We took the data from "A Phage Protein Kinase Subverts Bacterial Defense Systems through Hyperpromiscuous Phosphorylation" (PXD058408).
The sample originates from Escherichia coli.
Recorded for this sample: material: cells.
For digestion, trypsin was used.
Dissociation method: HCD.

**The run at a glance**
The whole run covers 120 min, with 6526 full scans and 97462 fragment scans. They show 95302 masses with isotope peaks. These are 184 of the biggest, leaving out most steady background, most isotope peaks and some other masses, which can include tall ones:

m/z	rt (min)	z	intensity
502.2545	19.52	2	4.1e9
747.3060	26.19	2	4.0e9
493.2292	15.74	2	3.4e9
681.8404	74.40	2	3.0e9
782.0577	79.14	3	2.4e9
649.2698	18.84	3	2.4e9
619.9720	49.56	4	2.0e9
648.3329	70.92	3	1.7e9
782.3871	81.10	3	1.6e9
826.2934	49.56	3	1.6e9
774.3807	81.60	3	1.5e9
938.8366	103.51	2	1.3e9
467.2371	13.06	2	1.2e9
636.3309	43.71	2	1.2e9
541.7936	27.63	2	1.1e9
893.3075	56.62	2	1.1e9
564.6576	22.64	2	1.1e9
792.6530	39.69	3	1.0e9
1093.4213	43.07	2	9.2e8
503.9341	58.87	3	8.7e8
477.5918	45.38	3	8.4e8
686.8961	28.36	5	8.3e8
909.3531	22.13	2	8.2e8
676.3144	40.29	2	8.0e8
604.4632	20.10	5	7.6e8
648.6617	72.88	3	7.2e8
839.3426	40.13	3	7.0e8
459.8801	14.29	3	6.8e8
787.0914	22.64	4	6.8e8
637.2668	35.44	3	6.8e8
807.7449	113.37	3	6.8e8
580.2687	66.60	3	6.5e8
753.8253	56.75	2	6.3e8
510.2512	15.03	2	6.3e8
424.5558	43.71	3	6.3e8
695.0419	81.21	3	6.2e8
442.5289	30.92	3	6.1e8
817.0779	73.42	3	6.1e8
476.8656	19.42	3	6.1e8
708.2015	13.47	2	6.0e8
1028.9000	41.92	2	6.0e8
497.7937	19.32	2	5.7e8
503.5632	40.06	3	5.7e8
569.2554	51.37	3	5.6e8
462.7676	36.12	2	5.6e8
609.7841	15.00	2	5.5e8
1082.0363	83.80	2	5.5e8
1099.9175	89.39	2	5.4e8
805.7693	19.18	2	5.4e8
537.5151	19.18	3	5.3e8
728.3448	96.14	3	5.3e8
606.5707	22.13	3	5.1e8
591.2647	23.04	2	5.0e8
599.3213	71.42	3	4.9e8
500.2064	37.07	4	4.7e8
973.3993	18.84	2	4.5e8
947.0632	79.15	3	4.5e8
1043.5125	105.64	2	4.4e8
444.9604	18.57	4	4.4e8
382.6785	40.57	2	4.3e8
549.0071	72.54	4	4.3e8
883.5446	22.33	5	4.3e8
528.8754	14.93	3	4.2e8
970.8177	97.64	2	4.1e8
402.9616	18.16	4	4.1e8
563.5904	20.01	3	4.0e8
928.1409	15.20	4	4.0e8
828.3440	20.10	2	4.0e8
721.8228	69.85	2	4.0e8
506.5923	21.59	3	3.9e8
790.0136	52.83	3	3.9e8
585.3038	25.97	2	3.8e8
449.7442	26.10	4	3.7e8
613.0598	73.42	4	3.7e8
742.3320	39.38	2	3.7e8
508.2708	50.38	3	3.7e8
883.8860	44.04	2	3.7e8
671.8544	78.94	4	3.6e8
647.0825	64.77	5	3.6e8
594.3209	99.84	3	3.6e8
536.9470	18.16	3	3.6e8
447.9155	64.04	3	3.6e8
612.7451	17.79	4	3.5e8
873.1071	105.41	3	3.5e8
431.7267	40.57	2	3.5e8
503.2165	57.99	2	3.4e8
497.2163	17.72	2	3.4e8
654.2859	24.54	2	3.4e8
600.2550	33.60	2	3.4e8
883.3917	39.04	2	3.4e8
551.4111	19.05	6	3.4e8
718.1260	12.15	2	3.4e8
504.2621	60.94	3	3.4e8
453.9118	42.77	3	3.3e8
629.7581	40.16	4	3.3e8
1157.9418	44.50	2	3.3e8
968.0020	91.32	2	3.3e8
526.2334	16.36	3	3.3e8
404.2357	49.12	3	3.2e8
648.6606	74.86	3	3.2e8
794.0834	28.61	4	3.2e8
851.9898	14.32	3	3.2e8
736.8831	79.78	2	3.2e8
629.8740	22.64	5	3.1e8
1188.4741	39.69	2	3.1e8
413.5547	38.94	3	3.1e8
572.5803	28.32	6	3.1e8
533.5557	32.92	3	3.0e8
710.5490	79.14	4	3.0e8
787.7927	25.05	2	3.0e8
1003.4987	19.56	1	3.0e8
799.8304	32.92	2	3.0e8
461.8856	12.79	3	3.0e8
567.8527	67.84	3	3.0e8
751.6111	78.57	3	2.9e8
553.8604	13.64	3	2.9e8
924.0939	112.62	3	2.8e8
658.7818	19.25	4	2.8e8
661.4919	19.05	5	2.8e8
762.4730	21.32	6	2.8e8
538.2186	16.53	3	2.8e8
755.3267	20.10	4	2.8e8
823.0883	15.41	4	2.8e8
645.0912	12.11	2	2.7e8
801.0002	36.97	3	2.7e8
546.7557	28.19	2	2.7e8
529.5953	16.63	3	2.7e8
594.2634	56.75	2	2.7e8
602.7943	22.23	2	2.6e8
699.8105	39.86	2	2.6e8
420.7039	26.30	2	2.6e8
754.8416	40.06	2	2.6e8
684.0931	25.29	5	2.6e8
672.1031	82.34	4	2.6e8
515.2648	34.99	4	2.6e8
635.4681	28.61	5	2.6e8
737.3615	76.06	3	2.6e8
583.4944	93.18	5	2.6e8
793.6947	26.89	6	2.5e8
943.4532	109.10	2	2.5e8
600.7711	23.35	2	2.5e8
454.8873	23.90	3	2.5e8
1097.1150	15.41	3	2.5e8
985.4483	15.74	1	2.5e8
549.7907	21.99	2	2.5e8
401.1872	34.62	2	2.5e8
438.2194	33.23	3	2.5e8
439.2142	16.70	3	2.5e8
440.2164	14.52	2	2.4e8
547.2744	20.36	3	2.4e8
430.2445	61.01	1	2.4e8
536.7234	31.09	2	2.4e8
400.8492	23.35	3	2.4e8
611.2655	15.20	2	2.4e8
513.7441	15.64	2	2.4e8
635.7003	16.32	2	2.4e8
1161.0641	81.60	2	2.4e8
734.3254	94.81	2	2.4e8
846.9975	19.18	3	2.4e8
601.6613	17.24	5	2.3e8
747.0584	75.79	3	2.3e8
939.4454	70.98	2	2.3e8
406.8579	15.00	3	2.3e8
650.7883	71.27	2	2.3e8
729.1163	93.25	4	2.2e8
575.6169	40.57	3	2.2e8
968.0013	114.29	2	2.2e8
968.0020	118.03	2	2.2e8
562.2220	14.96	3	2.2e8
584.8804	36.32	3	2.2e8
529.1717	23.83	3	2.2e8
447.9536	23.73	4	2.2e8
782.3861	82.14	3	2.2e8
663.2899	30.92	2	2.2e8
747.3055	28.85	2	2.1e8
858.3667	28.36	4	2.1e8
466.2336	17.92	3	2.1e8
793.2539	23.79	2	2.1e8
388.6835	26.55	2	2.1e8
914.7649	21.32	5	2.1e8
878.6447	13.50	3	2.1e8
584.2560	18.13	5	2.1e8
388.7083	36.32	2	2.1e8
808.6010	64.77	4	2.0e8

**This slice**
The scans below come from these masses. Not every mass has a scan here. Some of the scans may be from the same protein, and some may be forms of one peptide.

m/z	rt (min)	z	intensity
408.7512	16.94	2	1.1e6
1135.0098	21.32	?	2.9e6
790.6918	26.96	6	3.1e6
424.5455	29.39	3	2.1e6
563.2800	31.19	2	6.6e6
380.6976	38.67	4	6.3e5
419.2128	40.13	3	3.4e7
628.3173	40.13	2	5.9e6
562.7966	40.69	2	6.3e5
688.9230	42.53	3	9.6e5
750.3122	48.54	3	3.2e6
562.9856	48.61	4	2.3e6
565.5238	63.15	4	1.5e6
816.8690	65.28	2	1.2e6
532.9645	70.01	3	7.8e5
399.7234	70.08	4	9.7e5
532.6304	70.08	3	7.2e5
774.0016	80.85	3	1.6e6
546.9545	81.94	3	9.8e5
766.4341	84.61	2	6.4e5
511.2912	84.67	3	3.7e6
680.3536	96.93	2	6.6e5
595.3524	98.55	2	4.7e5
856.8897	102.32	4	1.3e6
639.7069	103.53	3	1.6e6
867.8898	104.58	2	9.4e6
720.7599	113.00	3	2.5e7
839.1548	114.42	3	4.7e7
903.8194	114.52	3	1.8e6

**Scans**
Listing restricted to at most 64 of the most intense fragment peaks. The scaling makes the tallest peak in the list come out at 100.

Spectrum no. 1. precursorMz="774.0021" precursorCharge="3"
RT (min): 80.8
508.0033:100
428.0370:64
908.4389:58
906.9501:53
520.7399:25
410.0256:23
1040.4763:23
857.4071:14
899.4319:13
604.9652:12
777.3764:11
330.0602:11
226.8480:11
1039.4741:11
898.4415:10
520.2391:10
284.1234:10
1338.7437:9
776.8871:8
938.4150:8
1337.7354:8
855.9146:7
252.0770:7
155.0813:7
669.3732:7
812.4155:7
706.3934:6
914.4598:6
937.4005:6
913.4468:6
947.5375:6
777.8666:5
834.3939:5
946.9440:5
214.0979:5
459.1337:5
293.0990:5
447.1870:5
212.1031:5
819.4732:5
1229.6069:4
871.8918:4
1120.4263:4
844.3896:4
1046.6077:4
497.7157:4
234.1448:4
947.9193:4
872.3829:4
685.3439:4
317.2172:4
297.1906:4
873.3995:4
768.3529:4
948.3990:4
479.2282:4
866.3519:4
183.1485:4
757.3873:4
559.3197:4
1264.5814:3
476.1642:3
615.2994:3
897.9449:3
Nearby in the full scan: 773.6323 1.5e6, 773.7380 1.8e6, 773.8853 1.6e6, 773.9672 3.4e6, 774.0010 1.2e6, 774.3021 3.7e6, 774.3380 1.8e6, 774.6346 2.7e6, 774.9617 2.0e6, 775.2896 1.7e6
Match: PGEYMTAFEDEHGTYIMNSK (80%); or something unlisted (20%)
Protein: tRNA hydroxylation protein P (trhP, P76403), if the peptide is right
Peak identities:
155.0813,b2
234.1448,y2
284.1234,b3
447.1870,b4
479.2282,y4
871.8918,y15^2
913.4468,y8
937.4005,y16^2

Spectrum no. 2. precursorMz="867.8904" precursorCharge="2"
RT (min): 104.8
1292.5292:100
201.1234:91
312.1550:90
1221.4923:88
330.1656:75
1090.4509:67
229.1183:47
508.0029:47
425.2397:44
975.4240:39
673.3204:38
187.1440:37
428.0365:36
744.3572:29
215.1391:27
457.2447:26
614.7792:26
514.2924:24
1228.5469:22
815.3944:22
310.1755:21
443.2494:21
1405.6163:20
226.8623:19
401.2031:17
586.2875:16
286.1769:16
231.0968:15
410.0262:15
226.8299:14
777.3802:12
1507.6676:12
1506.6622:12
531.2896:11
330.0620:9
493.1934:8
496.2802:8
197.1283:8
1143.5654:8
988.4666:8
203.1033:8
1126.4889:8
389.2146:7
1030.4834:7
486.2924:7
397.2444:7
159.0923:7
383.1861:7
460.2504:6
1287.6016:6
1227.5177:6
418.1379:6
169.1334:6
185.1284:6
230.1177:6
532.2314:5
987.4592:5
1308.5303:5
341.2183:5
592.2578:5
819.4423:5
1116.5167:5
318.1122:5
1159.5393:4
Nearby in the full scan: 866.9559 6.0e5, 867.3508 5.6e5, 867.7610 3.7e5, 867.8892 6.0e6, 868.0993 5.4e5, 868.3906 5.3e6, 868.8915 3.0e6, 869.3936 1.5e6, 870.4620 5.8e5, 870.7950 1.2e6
Match: DITLAMDC[Carbamidomethyl]AASEFYK (99%)
Protein: Enolase (eno, P0A6Q1)
Peak identities:
185.1284,internal LA
187.1440,internal IT-CO
197.1283,internal IT-H2O
201.1234,a2
215.1391,internal IT
229.1183,b2
286.1769,internal TLA
310.1755,y2
312.1550,b3-H2O
318.1122,internal AMD
330.1656,b3
418.1379,internal DC[Carbamidomethyl]AA
425.2397,b4-H2O
443.2494,b4
457.2447,y3
486.2924,a5
496.2802,b5-H2O
514.2924,b5
586.2875,y4
673.3204,y5
744.3572,y6
815.3944,y7
975.4240,y8
1090.4509,y9
1221.4923,y10
1292.5292,y11
1405.6163,y12
1506.6622,y13
1507.6676,y13+i

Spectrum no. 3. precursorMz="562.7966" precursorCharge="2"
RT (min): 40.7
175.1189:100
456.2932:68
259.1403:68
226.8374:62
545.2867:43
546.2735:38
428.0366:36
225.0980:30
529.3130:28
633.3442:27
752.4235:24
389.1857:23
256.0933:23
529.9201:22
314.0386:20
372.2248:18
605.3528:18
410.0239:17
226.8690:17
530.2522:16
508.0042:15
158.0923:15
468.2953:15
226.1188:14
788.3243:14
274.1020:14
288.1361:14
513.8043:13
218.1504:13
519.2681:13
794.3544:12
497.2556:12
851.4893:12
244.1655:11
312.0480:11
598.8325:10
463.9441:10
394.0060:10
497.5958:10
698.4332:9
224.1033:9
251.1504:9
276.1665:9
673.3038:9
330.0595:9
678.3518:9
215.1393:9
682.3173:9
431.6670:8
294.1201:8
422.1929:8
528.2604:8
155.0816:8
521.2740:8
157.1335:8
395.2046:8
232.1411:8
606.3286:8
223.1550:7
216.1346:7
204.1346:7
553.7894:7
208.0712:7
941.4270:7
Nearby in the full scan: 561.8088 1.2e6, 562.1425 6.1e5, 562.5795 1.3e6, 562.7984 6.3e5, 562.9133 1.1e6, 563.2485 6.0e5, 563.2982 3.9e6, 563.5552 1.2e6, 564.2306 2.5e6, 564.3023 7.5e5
Match: GSEVFHHLAK (90%)
Protein: Enolase (eno, P0A6Q1)
Peak identities:
218.1504,y2
256.0933,b3-H2O
274.1020,b3
468.2953,y4
553.7894,prec-H2O^2
605.3528,y5
752.4235,y6
794.3544,b7
851.4893,y7

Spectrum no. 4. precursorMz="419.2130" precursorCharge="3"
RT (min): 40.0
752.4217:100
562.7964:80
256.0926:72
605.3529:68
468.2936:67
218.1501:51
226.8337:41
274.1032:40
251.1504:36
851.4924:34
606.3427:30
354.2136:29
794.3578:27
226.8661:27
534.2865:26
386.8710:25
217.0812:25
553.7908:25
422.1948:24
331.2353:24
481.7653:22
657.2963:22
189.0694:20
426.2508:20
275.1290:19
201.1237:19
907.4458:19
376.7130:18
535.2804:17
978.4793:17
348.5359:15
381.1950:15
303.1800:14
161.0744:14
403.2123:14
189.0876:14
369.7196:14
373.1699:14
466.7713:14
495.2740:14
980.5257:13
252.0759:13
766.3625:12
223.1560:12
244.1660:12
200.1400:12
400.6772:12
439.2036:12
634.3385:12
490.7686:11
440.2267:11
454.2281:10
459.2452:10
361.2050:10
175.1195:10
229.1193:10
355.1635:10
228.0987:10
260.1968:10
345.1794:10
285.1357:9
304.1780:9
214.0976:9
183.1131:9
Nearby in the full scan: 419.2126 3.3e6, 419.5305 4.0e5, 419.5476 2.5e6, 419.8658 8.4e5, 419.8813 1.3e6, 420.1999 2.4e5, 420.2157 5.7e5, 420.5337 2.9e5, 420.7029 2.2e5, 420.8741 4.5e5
Against scan 3, this peptide measures about 131.04 Da heavier. Shared peaks include scan 3's y2, y4, y5, y6 and y7.
Match: MGSEVFHHLAK (99%)
Protein: Enolase (eno, P0A6Q1)
Peak identities:
161.0744,a2
189.0694,b2
189.0876,internal SE-CO
200.1400,y2-H2O
201.1237,y2-NH3
217.0812,internal SE
218.1501,y2
223.1560,internal HL-CO
229.1193,internal EV
251.1504,internal HL
256.0926,internal GSE-H2O
274.1032,internal GSE
285.1357,internal FH
303.1800,y5^2
331.2353,y3
373.1699,internal GSEV
376.7130,y6^2
422.1948,internal FHH
426.2508,y7^2
459.2452,internal HHLA
468.2936,y4
481.7653,y8-H2O^2
490.7686,y8^2
534.2865,y9^2
535.2804,internal FHHL
553.7908,y10-H2O^2
562.7964,y10^2
605.3529,y5
752.4217,y6
851.4924,y7
980.5257,y8

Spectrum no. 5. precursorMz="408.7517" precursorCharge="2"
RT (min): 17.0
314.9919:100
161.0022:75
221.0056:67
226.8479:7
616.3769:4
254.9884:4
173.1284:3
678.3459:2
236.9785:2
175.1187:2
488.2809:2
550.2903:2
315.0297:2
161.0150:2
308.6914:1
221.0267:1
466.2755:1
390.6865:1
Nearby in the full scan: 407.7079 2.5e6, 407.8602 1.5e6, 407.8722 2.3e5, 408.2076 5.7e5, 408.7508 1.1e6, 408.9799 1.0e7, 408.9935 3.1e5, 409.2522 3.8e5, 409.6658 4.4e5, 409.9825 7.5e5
Match: TVKEAIR (70%); or something unlisted (30%)
Protein: Enolase (eno, P0A6Q1), if the peptide is right
Peak identities:
173.1284,a2
175.1187,y1
308.6914,y5^2
488.2809,y4
616.3769,y5

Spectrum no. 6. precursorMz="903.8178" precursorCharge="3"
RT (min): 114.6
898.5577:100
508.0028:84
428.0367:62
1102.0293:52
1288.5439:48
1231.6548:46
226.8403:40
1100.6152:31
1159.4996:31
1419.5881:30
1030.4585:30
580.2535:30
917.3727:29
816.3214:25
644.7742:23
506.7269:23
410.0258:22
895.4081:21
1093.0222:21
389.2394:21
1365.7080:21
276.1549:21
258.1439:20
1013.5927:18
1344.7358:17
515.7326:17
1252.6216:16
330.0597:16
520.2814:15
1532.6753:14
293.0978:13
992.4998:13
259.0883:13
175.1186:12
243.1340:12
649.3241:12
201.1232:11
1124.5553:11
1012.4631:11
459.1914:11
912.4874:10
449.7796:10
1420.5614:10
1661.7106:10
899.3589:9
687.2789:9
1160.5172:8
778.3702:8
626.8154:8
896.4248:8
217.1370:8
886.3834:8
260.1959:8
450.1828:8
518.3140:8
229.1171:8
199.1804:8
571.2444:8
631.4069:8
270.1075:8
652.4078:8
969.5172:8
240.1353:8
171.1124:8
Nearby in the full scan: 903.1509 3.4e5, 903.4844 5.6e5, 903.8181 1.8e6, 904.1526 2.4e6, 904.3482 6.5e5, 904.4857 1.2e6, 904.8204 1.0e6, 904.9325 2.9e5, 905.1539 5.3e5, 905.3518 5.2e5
Match: DLKPVVEMGPDALIMSDPGLIMLVR (99%)
Protein: tRNA hydroxylation protein P (trhP, P76403)
Peak identities:
175.1186,y1
201.1232,a2
229.1171,b2
270.1075,internal GPD
449.7796,y8^2
518.3140,y4
626.8154,b12^2
631.4069,y5
652.4078,b6
898.5577,y8
912.4874,b8
969.5172,b9
1013.5927,y9
1100.6152,y10
1231.6548,y11
1252.6216,b12
1344.7358,y12
1365.7080,b13

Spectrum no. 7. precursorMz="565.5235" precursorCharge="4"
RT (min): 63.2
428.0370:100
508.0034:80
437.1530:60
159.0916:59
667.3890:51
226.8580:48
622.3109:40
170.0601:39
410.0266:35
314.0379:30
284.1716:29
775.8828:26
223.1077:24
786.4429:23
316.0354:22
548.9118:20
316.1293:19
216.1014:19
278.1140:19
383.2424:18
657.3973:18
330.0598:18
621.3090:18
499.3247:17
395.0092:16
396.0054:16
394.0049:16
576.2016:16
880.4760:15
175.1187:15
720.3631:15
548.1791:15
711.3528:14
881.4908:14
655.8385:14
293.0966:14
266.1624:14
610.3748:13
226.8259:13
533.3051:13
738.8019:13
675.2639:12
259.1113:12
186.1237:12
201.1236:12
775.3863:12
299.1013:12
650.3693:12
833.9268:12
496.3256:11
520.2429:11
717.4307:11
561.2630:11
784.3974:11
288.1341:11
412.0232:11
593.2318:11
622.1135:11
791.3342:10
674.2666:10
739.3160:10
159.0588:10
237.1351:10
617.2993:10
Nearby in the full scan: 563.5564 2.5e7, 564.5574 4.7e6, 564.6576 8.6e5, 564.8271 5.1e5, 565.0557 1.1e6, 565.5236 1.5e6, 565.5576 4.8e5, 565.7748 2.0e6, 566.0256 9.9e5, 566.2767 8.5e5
Match: WEYNVQEGKEDDVGNIVHK (99%)
Protein: tRNA hydroxylation protein P (trhP, P76403)
Peak identities:
159.0916,Imm-W
266.1624,y2-H2O
284.1716,y2
288.1341,a2
316.1293,b2
383.2424,y3
496.3256,y4
561.2630,prec-NH3^4
576.2016,b4-NH3
593.2318,b4
610.3748,y5
650.3693,y6-NH3
655.8385,y12^2
667.3890,y6
711.3528,y13-H2O^2
720.3631,y13^2
738.8019,b12-NH3^2
775.3863,y14-H2O^2
775.8828,y14-NH3^2
784.3974,y14^2
833.9268,y15^2
881.4908,y8

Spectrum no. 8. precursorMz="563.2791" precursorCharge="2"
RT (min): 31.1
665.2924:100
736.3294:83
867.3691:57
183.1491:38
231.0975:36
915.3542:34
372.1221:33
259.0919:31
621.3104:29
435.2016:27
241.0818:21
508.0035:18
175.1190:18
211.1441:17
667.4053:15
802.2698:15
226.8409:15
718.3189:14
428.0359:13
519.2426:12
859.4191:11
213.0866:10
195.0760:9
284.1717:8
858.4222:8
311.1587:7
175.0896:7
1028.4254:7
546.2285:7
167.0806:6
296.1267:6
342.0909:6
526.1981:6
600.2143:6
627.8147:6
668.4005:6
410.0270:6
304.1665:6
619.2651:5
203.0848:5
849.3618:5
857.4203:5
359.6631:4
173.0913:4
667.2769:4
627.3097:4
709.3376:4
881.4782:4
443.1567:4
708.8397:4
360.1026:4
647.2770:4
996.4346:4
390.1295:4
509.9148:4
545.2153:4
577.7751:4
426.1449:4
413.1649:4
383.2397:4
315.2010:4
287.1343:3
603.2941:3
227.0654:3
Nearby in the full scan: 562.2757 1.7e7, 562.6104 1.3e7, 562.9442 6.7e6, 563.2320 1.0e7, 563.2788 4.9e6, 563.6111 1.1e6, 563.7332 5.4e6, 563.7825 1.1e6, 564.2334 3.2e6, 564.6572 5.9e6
Against scan 7, this peptide measures about 1133.52 Da lighter. The peaks in common include scan 7's y2, y3 and y8.
Match: EDDVGNIVHK (90%)
Protein: tRNA hydroxylation protein P (trhP, P76403)
Peak identities:
227.0654,b2-H2O
284.1717,y2
342.0909,b3-H2O
360.1026,b3
383.2397,y3
881.4782,y8
Further peaks fit a co-eluting peptide: EEMATEMER, charge 2, m/z 563.23; its peaks: y1 175.1190, b2 259.0919, y3 435.2016, y5 665.2924, y6 736.3294, y7 867.3691

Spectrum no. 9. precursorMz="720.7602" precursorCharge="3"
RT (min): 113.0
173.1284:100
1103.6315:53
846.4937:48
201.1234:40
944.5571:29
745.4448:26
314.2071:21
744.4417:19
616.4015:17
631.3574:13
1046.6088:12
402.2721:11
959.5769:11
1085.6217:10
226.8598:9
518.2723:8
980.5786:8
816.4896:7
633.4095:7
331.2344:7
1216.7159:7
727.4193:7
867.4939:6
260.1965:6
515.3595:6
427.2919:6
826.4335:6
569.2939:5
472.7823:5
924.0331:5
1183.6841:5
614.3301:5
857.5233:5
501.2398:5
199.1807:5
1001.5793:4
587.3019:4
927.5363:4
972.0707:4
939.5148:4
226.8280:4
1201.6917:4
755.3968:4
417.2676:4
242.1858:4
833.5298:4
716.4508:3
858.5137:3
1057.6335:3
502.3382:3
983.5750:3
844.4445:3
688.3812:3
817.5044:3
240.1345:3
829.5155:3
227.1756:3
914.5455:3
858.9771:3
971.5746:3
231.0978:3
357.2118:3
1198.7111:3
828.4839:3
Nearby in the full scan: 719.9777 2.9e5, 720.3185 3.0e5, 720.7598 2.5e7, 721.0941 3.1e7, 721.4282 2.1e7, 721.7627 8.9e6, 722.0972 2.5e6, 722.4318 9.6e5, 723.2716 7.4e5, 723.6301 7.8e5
Match: SILIKFNQIGSLTETLAAIK (99%)
Protein: Enolase (eno, P0A6Q1)
Peak identities:
173.1284,a2
199.1807,internal IL-CO
201.1234,b2
227.1756,internal IL
231.0978,internal TE
242.1858,y2-H2O
260.1965,y2
314.2071,b3
331.2344,y3
357.2118,internal TLAA
402.2721,y4
427.2919,b4
472.7823,b8^2
502.3382,internal LIKF
515.3595,y5
518.2723,internal KFNQ
616.4015,y6
745.4448,y7
828.4839,y8-H2O
846.4937,y8
858.9771,y16-NH3^2
867.4939,y16^2
924.0331,y17^2
927.5363,b8-NH3
944.5571,b8
959.5769,y9
971.5746,y18-H2O^2
972.0707,y18-NH3^2
980.5786,y18^2
1046.6088,y10
1057.6335,b9
1085.6217,y11-H2O
1103.6315,y11
1183.6841,b11-H2O
1198.7111,y12-H2O
1201.6917,b11
1216.7159,y12

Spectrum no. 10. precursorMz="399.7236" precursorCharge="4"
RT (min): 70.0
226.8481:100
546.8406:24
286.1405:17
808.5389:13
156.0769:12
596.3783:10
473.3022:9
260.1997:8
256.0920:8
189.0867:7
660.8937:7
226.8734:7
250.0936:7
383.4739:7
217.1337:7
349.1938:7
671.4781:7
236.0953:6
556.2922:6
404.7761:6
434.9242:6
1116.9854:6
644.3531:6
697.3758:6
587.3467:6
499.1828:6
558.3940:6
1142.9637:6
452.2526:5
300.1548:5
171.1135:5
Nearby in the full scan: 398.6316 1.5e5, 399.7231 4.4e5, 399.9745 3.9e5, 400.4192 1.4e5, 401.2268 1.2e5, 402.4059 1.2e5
Against scan 4, this peptide measures about 340.25 Da heavier. Shifted by that mass, divided by the ion's charge: scan 4's y2 to 558.3940 (y5 here), y3 to 671.4781 (y6 here), y4 to 808.5389 (y7 here), y5^2 to 473.3022 (y8^2 here), y6^2 to 546.8406 (y9^2 here).
Match: MGSEVFHHLAKVLK (99%)
Protein: Enolase (eno, P0A6Q1)
Peak identities:
260.1997,y2
404.7761,y7^2
473.3022,y8^2
546.8406,y9^2
558.3940,y5
596.3783,y10^2
660.8937,y11^2
671.4781,y6
808.5389,y7

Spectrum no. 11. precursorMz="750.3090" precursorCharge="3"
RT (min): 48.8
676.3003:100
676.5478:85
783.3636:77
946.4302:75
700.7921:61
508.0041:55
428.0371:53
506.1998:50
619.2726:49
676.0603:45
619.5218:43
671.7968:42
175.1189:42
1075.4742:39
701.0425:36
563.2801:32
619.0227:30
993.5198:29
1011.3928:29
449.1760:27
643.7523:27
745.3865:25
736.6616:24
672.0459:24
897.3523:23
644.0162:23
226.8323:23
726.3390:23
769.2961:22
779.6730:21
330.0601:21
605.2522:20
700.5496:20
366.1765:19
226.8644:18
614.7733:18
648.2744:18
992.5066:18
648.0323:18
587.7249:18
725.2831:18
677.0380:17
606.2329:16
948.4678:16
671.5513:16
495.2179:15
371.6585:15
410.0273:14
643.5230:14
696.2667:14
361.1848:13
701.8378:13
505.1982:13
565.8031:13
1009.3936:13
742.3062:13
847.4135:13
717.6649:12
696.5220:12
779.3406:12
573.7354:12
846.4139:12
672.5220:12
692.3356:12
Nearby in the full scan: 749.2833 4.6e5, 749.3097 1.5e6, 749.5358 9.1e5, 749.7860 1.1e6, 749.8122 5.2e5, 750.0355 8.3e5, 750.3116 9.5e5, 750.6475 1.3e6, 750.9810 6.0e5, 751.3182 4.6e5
Match: HTHDDYQNYEYGYSVSDR (99%)
Protein: tRNA hydroxylation protein P (trhP, P76403)
Peak identities:
175.1189,y1
449.1760,b7^2
506.1998,b8^2
563.2801,y5
587.7249,b9^2
606.2329,b5
725.2831,b11-NH3^2
726.3390,y6
769.2961,b6
783.3636,y7
897.3523,b7
946.4302,y8
1011.3928,b8
1075.4742,y9

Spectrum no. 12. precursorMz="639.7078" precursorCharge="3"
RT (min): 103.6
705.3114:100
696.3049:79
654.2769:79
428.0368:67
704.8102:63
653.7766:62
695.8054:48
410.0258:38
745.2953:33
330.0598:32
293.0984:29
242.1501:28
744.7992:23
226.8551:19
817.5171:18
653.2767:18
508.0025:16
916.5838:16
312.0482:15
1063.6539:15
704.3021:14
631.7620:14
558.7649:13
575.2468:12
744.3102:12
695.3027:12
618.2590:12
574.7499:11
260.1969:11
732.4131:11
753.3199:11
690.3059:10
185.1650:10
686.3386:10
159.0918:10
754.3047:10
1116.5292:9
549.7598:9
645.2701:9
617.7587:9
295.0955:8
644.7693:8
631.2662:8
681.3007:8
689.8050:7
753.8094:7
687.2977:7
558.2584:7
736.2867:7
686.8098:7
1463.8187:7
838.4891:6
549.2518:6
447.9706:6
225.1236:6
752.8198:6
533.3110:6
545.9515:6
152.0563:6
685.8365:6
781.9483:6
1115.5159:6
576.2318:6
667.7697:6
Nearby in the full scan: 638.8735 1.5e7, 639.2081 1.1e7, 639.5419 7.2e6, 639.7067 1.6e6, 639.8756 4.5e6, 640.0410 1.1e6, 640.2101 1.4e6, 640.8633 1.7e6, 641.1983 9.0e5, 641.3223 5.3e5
Match: IQLVGDDLFVTNTKILK (90%)
Protein: Enolase (eno, P0A6Q1)
Peak identities:
225.1236,b2-NH3
242.1501,b2
260.1969,y2
732.4131,y13^2
781.9483,y14^2
817.5171,y7
838.4891,y15^2
916.5838,y8
1063.6539,y9
1463.8187,y13

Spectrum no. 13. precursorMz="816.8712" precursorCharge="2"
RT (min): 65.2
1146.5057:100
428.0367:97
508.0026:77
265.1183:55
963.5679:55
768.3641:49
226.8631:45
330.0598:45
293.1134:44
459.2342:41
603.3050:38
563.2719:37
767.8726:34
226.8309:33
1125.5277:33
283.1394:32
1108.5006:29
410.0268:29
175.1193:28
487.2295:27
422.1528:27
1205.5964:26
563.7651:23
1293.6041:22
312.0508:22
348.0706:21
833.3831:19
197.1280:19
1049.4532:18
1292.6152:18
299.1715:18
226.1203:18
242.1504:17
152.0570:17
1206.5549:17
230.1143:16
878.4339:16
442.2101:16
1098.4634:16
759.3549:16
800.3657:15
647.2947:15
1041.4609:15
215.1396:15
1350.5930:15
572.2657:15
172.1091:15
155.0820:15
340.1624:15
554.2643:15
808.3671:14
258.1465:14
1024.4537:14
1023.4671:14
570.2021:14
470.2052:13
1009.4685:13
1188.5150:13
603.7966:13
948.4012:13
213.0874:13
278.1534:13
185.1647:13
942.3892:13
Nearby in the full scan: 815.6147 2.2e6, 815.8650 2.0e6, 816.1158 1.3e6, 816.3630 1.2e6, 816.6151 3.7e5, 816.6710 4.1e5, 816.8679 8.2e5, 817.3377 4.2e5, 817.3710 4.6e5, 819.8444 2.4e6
Match: PGQGFPTDWENQEK (99%)
Protein: Respiratory nitrate reductase 1 beta chain (narH, P11349)
Peak identities:
155.0820,b2
258.1465,y2-H2O
283.1394,b3
340.1624,b4
459.2342,a5
470.2052,b5-NH3
487.2295,b5
647.2947,y5
800.3657,b8
808.3671,prec-NH3^2
833.3831,y6
948.4012,y7
1049.4532,y8
1098.4634,b10-NH3
1146.5057,y9
1350.5930,y11

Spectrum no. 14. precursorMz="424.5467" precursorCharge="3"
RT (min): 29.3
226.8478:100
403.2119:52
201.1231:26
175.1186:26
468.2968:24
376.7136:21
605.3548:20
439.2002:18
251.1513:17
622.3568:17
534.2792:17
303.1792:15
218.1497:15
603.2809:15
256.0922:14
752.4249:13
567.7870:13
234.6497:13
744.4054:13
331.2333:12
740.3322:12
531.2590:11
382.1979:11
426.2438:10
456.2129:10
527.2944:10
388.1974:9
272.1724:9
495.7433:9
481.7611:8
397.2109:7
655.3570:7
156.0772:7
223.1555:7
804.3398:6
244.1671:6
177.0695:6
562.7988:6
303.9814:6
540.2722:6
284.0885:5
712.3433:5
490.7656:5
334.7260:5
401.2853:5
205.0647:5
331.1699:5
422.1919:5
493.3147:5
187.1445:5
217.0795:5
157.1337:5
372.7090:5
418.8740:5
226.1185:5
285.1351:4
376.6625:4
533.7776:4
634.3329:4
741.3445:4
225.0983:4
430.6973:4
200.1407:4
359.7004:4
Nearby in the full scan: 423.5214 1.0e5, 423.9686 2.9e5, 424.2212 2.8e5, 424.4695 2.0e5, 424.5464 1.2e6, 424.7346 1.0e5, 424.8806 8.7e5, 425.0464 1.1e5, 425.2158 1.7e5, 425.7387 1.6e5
Relative to scan 4, this peptide measures about 16.00 Da heavier. The peaks in common include that scan's y5, y5^2, y6, y6^2, y7^2, y8^2, y9^2 and y10^2. Shifted by that mass: that scan's b2 to 205.0647.
Match: M[Oxidation]GSEVFHHLAK (99%)
Protein: Enolase (eno, P0A6Q1)
Peak identities:
177.0695,a2
200.1407,y2-H2O
201.1231,y2-NH3
205.0647,b2
218.1497,y2
234.6497,y4^2
303.1792,y5^2
331.2333,y3
376.7136,y6^2
403.2119,prec-CH4SO^3
418.8740,prec-NH3^3
422.1919,internal FHH
426.2438,y7^2
468.2968,y4
481.7611,y8-H2O^2
490.7656,y8^2
534.2792,y9^2
562.7988,y10^2
603.2809,b6-CH4SO
605.3548,y5
740.3322,b7-CH4SO
752.4249,y6
804.3398,b7

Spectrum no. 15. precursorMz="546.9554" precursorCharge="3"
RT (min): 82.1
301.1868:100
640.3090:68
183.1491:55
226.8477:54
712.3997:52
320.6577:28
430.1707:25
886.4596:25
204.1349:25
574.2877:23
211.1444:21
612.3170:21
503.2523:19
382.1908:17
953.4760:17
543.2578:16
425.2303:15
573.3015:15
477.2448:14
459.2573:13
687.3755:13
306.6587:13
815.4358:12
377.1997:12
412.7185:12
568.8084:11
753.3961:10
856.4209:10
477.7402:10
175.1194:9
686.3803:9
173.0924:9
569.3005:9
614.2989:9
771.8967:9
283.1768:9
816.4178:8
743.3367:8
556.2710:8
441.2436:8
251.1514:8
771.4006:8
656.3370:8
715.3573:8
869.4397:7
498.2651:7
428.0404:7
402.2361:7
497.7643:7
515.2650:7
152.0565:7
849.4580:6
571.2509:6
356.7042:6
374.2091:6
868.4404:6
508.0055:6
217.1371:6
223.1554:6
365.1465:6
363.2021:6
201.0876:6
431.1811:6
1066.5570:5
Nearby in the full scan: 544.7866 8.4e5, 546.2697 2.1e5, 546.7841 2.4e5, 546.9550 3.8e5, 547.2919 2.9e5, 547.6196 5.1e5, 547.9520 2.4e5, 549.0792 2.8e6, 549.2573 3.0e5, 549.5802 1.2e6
Match: PLYEHIAELNGTPGK (99%)
Protein: Enolase (eno, P0A6Q1)
Peak identities:
173.0924,internal AE-CO
183.1491,a2
201.0876,internal AE
204.1349,y2
211.1444,b2
223.1554,internal HI-CO
251.1514,internal HI
283.1768,y3-H2O
301.1868,y3
320.6577,b5^2
374.2091,b3
377.1997,b6^2
402.2361,y4
412.7185,b7^2
430.1707,internal YEH
441.2436,y5-H2O
459.2573,y5
477.2448,b8^2
503.2523,b4
543.2578,internal LYEH
556.2710,y6-NH3
568.8084,y11^2
573.3015,y6
612.3170,a5
640.3090,b5
686.3803,y7
753.3961,b6
771.4006,y14^2
771.8967,y14^2+i
815.4358,y8
869.4397,y9-NH3
886.4596,y9
953.4760,b8
1066.5570,b9

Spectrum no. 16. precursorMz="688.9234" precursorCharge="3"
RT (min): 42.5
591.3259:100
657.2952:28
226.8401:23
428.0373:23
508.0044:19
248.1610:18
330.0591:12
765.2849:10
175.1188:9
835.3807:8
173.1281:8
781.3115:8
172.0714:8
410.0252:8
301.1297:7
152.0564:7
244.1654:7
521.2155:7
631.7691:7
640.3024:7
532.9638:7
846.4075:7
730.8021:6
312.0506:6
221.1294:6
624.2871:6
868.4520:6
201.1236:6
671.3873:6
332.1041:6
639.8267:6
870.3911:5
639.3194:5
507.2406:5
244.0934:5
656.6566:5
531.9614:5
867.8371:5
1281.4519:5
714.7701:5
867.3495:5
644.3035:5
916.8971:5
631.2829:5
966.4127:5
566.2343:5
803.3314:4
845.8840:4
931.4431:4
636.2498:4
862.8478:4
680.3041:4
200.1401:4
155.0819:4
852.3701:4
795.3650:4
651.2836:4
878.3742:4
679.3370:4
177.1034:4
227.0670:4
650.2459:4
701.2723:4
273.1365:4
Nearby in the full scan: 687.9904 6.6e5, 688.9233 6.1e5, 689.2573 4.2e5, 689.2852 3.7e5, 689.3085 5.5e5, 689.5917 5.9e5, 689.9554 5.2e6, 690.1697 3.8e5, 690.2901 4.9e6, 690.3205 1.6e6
Match: NGC[Carbamidomethyl]GFTFGDGC[Glutathione]HGSDTK (40%); or something unlisted (60%)
Protein: Respiratory nitrate reductase 1 beta chain (narH, P11349), if the peptide is right
Peak identities:
172.0714,b2
248.1610,y2
332.1041,b3
507.2406,y5
644.3035,y6
714.7701,y11^2
765.2849,y12^2
1281.4519,y10

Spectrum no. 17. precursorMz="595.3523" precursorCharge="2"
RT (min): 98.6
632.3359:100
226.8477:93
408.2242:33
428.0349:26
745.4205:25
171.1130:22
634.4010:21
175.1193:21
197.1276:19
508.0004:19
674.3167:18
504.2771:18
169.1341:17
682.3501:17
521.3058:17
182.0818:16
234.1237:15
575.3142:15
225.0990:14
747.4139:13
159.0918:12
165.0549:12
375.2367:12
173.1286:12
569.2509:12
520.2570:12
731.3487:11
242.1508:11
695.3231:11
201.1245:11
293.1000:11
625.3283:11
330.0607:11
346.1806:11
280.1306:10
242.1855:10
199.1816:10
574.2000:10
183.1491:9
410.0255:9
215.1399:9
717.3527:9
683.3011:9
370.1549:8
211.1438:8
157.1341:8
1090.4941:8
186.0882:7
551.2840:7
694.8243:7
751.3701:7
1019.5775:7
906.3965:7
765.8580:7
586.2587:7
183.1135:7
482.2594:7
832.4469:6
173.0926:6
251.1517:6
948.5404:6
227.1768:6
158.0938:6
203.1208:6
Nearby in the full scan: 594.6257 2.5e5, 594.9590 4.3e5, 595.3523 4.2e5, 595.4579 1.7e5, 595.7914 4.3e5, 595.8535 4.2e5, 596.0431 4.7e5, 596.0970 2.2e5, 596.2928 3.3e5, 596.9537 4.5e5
Match: GIANSILIKFN (99%)
Protein: Enolase (eno, P0A6Q1)
Peak identities:
171.1130,b2
242.1508,b3
280.1306,y2
408.2242,y3
504.2771,y4-NH3
521.3058,y4
634.4010,y5
948.5404,y8
1019.5775,y9

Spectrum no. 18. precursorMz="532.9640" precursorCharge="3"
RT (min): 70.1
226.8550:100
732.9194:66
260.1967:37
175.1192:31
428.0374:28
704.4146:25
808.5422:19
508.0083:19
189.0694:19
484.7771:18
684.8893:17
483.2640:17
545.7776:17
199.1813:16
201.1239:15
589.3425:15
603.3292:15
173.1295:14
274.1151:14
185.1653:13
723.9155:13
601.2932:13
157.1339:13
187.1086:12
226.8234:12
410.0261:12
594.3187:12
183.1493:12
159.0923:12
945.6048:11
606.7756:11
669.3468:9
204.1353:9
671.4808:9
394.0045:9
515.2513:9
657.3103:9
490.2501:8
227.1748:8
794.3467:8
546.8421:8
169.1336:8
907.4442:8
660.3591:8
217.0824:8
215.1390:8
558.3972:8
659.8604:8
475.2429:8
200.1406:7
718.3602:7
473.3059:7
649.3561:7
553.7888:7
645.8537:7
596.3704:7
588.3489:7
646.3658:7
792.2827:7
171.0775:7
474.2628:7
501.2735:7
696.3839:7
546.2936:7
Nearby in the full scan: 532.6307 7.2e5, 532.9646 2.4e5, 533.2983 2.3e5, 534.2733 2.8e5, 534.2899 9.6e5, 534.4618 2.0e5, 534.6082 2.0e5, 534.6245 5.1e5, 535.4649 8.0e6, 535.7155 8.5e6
Match: MGSEVFHHLAKVLK at M+1 (99%)
Protein: Enolase (eno, P0A6Q1)
Peak identities:
189.0694,b2
260.1967,y2
473.3059,y8^2
546.8421,y9^2
558.3972,y5
596.3704,y10^2
671.4808,y6
704.4146,y12^2
723.9155,y13-H2O^2
732.9194,y13^2
808.5422,y7
945.6048,y8

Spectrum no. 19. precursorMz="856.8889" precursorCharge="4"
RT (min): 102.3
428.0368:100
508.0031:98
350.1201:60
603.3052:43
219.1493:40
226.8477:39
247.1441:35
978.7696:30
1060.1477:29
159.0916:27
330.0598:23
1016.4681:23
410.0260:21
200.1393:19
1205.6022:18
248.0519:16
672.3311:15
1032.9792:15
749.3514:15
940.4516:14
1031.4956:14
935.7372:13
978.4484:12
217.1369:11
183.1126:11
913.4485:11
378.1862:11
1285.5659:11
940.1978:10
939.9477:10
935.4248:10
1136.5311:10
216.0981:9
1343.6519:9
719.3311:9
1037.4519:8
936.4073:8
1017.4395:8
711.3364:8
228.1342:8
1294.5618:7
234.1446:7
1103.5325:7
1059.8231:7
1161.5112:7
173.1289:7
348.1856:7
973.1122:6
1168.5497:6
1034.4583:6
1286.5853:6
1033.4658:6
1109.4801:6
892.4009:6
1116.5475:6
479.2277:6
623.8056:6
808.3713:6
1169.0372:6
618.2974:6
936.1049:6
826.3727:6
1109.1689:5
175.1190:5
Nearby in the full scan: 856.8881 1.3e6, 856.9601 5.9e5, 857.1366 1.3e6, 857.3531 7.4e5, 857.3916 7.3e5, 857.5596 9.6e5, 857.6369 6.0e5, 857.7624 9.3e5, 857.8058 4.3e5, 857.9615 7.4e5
Match: VFMIEEAQRPGEYMTAFEDEHGTYIMNSK at M+1 (75%); or VFMIEEAQ[Deamidated]RPGEYMTAFEDEHGTYIMNSK (10%); or something unlisted (15%)
Protein: tRNA hydroxylation protein P (trhP, P76403)
Peak identities for the leading candidate:
219.1493,a2
234.1446,y2
247.1441,b2
348.1856,y3
378.1862,b3
479.2277,y4
749.3514,b6
892.4009,y23^3
913.4485,y8
935.4248,y24^3
1033.4658,y9-NH3
1059.8231,y27^3
1294.5618,y11

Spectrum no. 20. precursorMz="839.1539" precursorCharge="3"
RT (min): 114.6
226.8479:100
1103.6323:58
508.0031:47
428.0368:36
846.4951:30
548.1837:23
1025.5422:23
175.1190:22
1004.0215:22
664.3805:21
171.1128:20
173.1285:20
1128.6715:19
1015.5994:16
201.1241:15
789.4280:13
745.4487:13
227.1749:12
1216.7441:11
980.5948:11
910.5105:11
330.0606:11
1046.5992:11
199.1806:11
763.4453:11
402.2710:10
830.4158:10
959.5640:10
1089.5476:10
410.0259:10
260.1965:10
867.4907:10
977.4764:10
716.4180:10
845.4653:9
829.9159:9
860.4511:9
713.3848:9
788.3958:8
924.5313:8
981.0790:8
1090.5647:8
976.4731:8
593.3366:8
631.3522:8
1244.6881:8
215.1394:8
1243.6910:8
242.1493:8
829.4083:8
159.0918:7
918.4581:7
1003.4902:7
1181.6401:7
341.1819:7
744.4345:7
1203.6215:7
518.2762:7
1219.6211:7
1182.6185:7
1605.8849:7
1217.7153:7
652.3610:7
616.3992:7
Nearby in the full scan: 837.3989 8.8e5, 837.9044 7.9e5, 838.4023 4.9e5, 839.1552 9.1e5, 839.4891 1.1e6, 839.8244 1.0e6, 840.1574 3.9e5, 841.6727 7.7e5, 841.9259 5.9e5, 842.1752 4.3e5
Relative to scan 9, this peptide measures about 355.18 Da heavier. The peaks in common include that scan's y4, y6, y7, y8, y9, y10, y11 and y16^2.
Match: GIANSILIKFNQIGSLTETLAAIK (99%)
Protein: Enolase (eno, P0A6Q1)
Peak identities:
171.1128,b2
242.1493,b3
260.1965,y2
402.2710,y4
616.3992,y6
652.3610,b7-NH3
664.3805,y13-NH3^2
745.4487,y7
846.4951,y8
867.4907,y16^2
959.5640,y9
1046.5992,y10
1103.6323,y11
1605.8849,y15

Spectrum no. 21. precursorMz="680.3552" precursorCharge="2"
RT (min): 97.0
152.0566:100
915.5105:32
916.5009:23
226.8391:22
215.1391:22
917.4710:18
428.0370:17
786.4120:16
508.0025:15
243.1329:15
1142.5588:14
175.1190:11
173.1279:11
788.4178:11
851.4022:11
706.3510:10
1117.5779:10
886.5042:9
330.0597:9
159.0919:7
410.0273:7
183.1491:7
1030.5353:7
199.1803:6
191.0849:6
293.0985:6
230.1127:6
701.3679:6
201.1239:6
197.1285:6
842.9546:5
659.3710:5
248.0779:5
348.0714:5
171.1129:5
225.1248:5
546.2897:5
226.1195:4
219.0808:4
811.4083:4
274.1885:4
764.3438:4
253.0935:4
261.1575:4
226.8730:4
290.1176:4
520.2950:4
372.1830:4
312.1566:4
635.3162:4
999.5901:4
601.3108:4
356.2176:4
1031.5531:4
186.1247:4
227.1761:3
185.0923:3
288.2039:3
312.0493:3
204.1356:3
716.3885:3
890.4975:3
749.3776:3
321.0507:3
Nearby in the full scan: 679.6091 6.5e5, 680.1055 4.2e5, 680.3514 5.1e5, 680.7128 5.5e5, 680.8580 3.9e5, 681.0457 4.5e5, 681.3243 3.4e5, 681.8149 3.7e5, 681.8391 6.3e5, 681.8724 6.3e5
Match: ELSLEEIEEIR (99%)
Protein: tRNA hydroxylation protein P (trhP, P76403)
Peak identities:
175.1190,y1
215.1391,a2
225.1248,b2-H2O
243.1329,b2
288.2039,y2
312.1566,b3-H2O
546.2897,y4
659.3710,y5
788.4178,y6
917.4710,y7
1030.5353,y8
1117.5779,y9

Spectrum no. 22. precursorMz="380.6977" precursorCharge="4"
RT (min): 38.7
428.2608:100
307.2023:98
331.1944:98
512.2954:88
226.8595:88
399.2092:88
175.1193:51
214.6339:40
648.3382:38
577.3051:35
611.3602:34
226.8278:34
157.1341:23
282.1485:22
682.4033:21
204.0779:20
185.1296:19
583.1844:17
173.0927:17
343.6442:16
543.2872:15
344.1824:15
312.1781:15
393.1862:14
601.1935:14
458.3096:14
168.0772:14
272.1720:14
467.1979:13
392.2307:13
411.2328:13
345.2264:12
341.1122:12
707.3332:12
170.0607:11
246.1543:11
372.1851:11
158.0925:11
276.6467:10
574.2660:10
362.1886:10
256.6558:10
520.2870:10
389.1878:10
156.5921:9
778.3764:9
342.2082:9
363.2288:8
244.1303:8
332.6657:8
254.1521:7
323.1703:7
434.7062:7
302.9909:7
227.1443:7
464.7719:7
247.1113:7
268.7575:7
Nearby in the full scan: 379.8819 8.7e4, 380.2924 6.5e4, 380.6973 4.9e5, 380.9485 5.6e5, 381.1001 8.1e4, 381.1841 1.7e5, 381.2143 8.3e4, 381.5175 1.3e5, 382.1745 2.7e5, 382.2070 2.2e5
Match: MAKDAGYTAVISHR (99%)
Protein: Enolase (eno, P0A6Q1)
Peak identities:
156.5921,y2^2
158.0925,y1-NH3
175.1193,y1
312.1781,y2
372.1851,internal KDAG
392.2307,y7^2
399.2092,y3
512.2954,y4
574.2660,b6
611.3602,y5
682.4033,y6

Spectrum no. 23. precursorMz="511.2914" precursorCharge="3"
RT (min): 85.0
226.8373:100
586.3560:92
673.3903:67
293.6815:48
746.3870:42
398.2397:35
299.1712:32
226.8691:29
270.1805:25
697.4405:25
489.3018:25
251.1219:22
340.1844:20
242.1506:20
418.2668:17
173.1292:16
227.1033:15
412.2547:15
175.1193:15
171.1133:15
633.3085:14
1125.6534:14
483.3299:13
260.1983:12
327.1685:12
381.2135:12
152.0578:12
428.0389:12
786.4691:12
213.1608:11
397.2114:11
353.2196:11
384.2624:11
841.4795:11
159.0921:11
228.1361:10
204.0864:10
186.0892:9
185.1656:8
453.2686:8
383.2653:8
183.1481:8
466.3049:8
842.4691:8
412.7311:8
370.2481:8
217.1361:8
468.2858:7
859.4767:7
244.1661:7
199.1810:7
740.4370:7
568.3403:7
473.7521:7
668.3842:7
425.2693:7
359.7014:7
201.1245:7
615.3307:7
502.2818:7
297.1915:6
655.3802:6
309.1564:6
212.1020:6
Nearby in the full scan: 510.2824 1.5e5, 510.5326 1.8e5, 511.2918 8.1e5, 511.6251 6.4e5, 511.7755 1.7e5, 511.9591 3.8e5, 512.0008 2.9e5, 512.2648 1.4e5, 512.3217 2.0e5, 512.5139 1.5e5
Match: MFKPELLSPAGTLK (99%)
Protein: tRNA hydroxylation protein P (trhP, P76403)
Peak identities:
201.1245,y4-NH3^2
251.1219,a2
260.1983,y2
293.6815,y6^2
327.1685,internal PAGT
340.1844,internal PEL
418.2668,y4
453.2686,internal PELL
468.2858,internal KPEL
473.7521,b8^2
489.3018,y5
568.3403,y6-H2O
586.3560,y6
633.3085,b5
655.3802,y7-H2O
673.3903,y7
746.3870,b6
786.4691,y8
859.4767,b7
1125.6534,y11

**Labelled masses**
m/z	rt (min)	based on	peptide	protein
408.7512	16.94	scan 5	TVKEAIR (uncertain)	eno, if the peptide is right
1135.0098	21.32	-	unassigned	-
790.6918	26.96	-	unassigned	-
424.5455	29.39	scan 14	M[Oxidation]GSEVFHHLAK	eno
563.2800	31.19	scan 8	EDDVGNIVHK	trhP
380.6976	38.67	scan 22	MAKDAGYTAVISHR	eno
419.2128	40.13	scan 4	MGSEVFHHLAK	eno
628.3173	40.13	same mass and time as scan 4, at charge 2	MGSEVFHHLAK	eno
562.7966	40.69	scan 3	GSEVFHHLAK	eno
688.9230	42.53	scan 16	NGC[Carbamidomethyl]GFTFGDGC[Glutathione]HGSDTK (only a guess)	narH, if the peptide is right
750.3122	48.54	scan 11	HTHDDYQNYEYGYSVSDR	trhP
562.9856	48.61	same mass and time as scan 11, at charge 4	HTHDDYQNYEYGYSVSDR	trhP
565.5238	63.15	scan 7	WEYNVQEGKEDDVGNIVHK	trhP
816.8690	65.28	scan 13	PGQGFPTDWENQEK	narH
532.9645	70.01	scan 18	MGSEVFHHLAKVLK at M+1	eno
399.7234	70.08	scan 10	MGSEVFHHLAKVLK	eno
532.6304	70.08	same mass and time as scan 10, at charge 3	MGSEVFHHLAKVLK	eno
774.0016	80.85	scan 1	PGEYMTAFEDEHGTYIMNSK (uncertain)	trhP, if the peptide is right
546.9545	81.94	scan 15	PLYEHIAELNGTPGK	eno
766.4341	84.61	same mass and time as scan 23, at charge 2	MFKPELLSPAGTLK	trhP
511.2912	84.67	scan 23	MFKPELLSPAGTLK	trhP
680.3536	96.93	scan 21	ELSLEEIEEIR	trhP
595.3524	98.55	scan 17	GIANSILIKFN	eno
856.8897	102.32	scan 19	VFMIEEAQRPGEYMTAFEDEHGTYIMNSK at M+1 (uncertain)	trhP
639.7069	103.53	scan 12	IQLVGDDLFVTNTKILK	eno
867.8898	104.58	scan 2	DITLAMDC[Carbamidomethyl]AASEFYK	eno
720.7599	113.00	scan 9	SILIKFNQIGSLTETLAAIK	eno
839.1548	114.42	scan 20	GIANSILIKFNQIGSLTETLAAIK	eno
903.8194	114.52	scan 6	DLKPVVEMGPDALIMSDPGLIMLVR	trhP

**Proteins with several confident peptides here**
- Scans 2, 3, 4, 9, 10, 12, 14, 15, 17, 18, 20 and 22: 10 peptides of Enolase (eno, P0A6Q1). These scans cover residues 129-143, 185-198, 240-254, 312-328 and 334-371 of its 432 residues. Scan 5 may belong here too.
- Scans 6, 7, 8, 11, 19, 21 and 23: 7 peptides of tRNA hydroxylation protein P (trhP, P76403). These scans cover residues 1-14, 81-105, 143-153, 199-217, 239-267 and 342-359 of its 453 residues. Scan 1 may belong here too.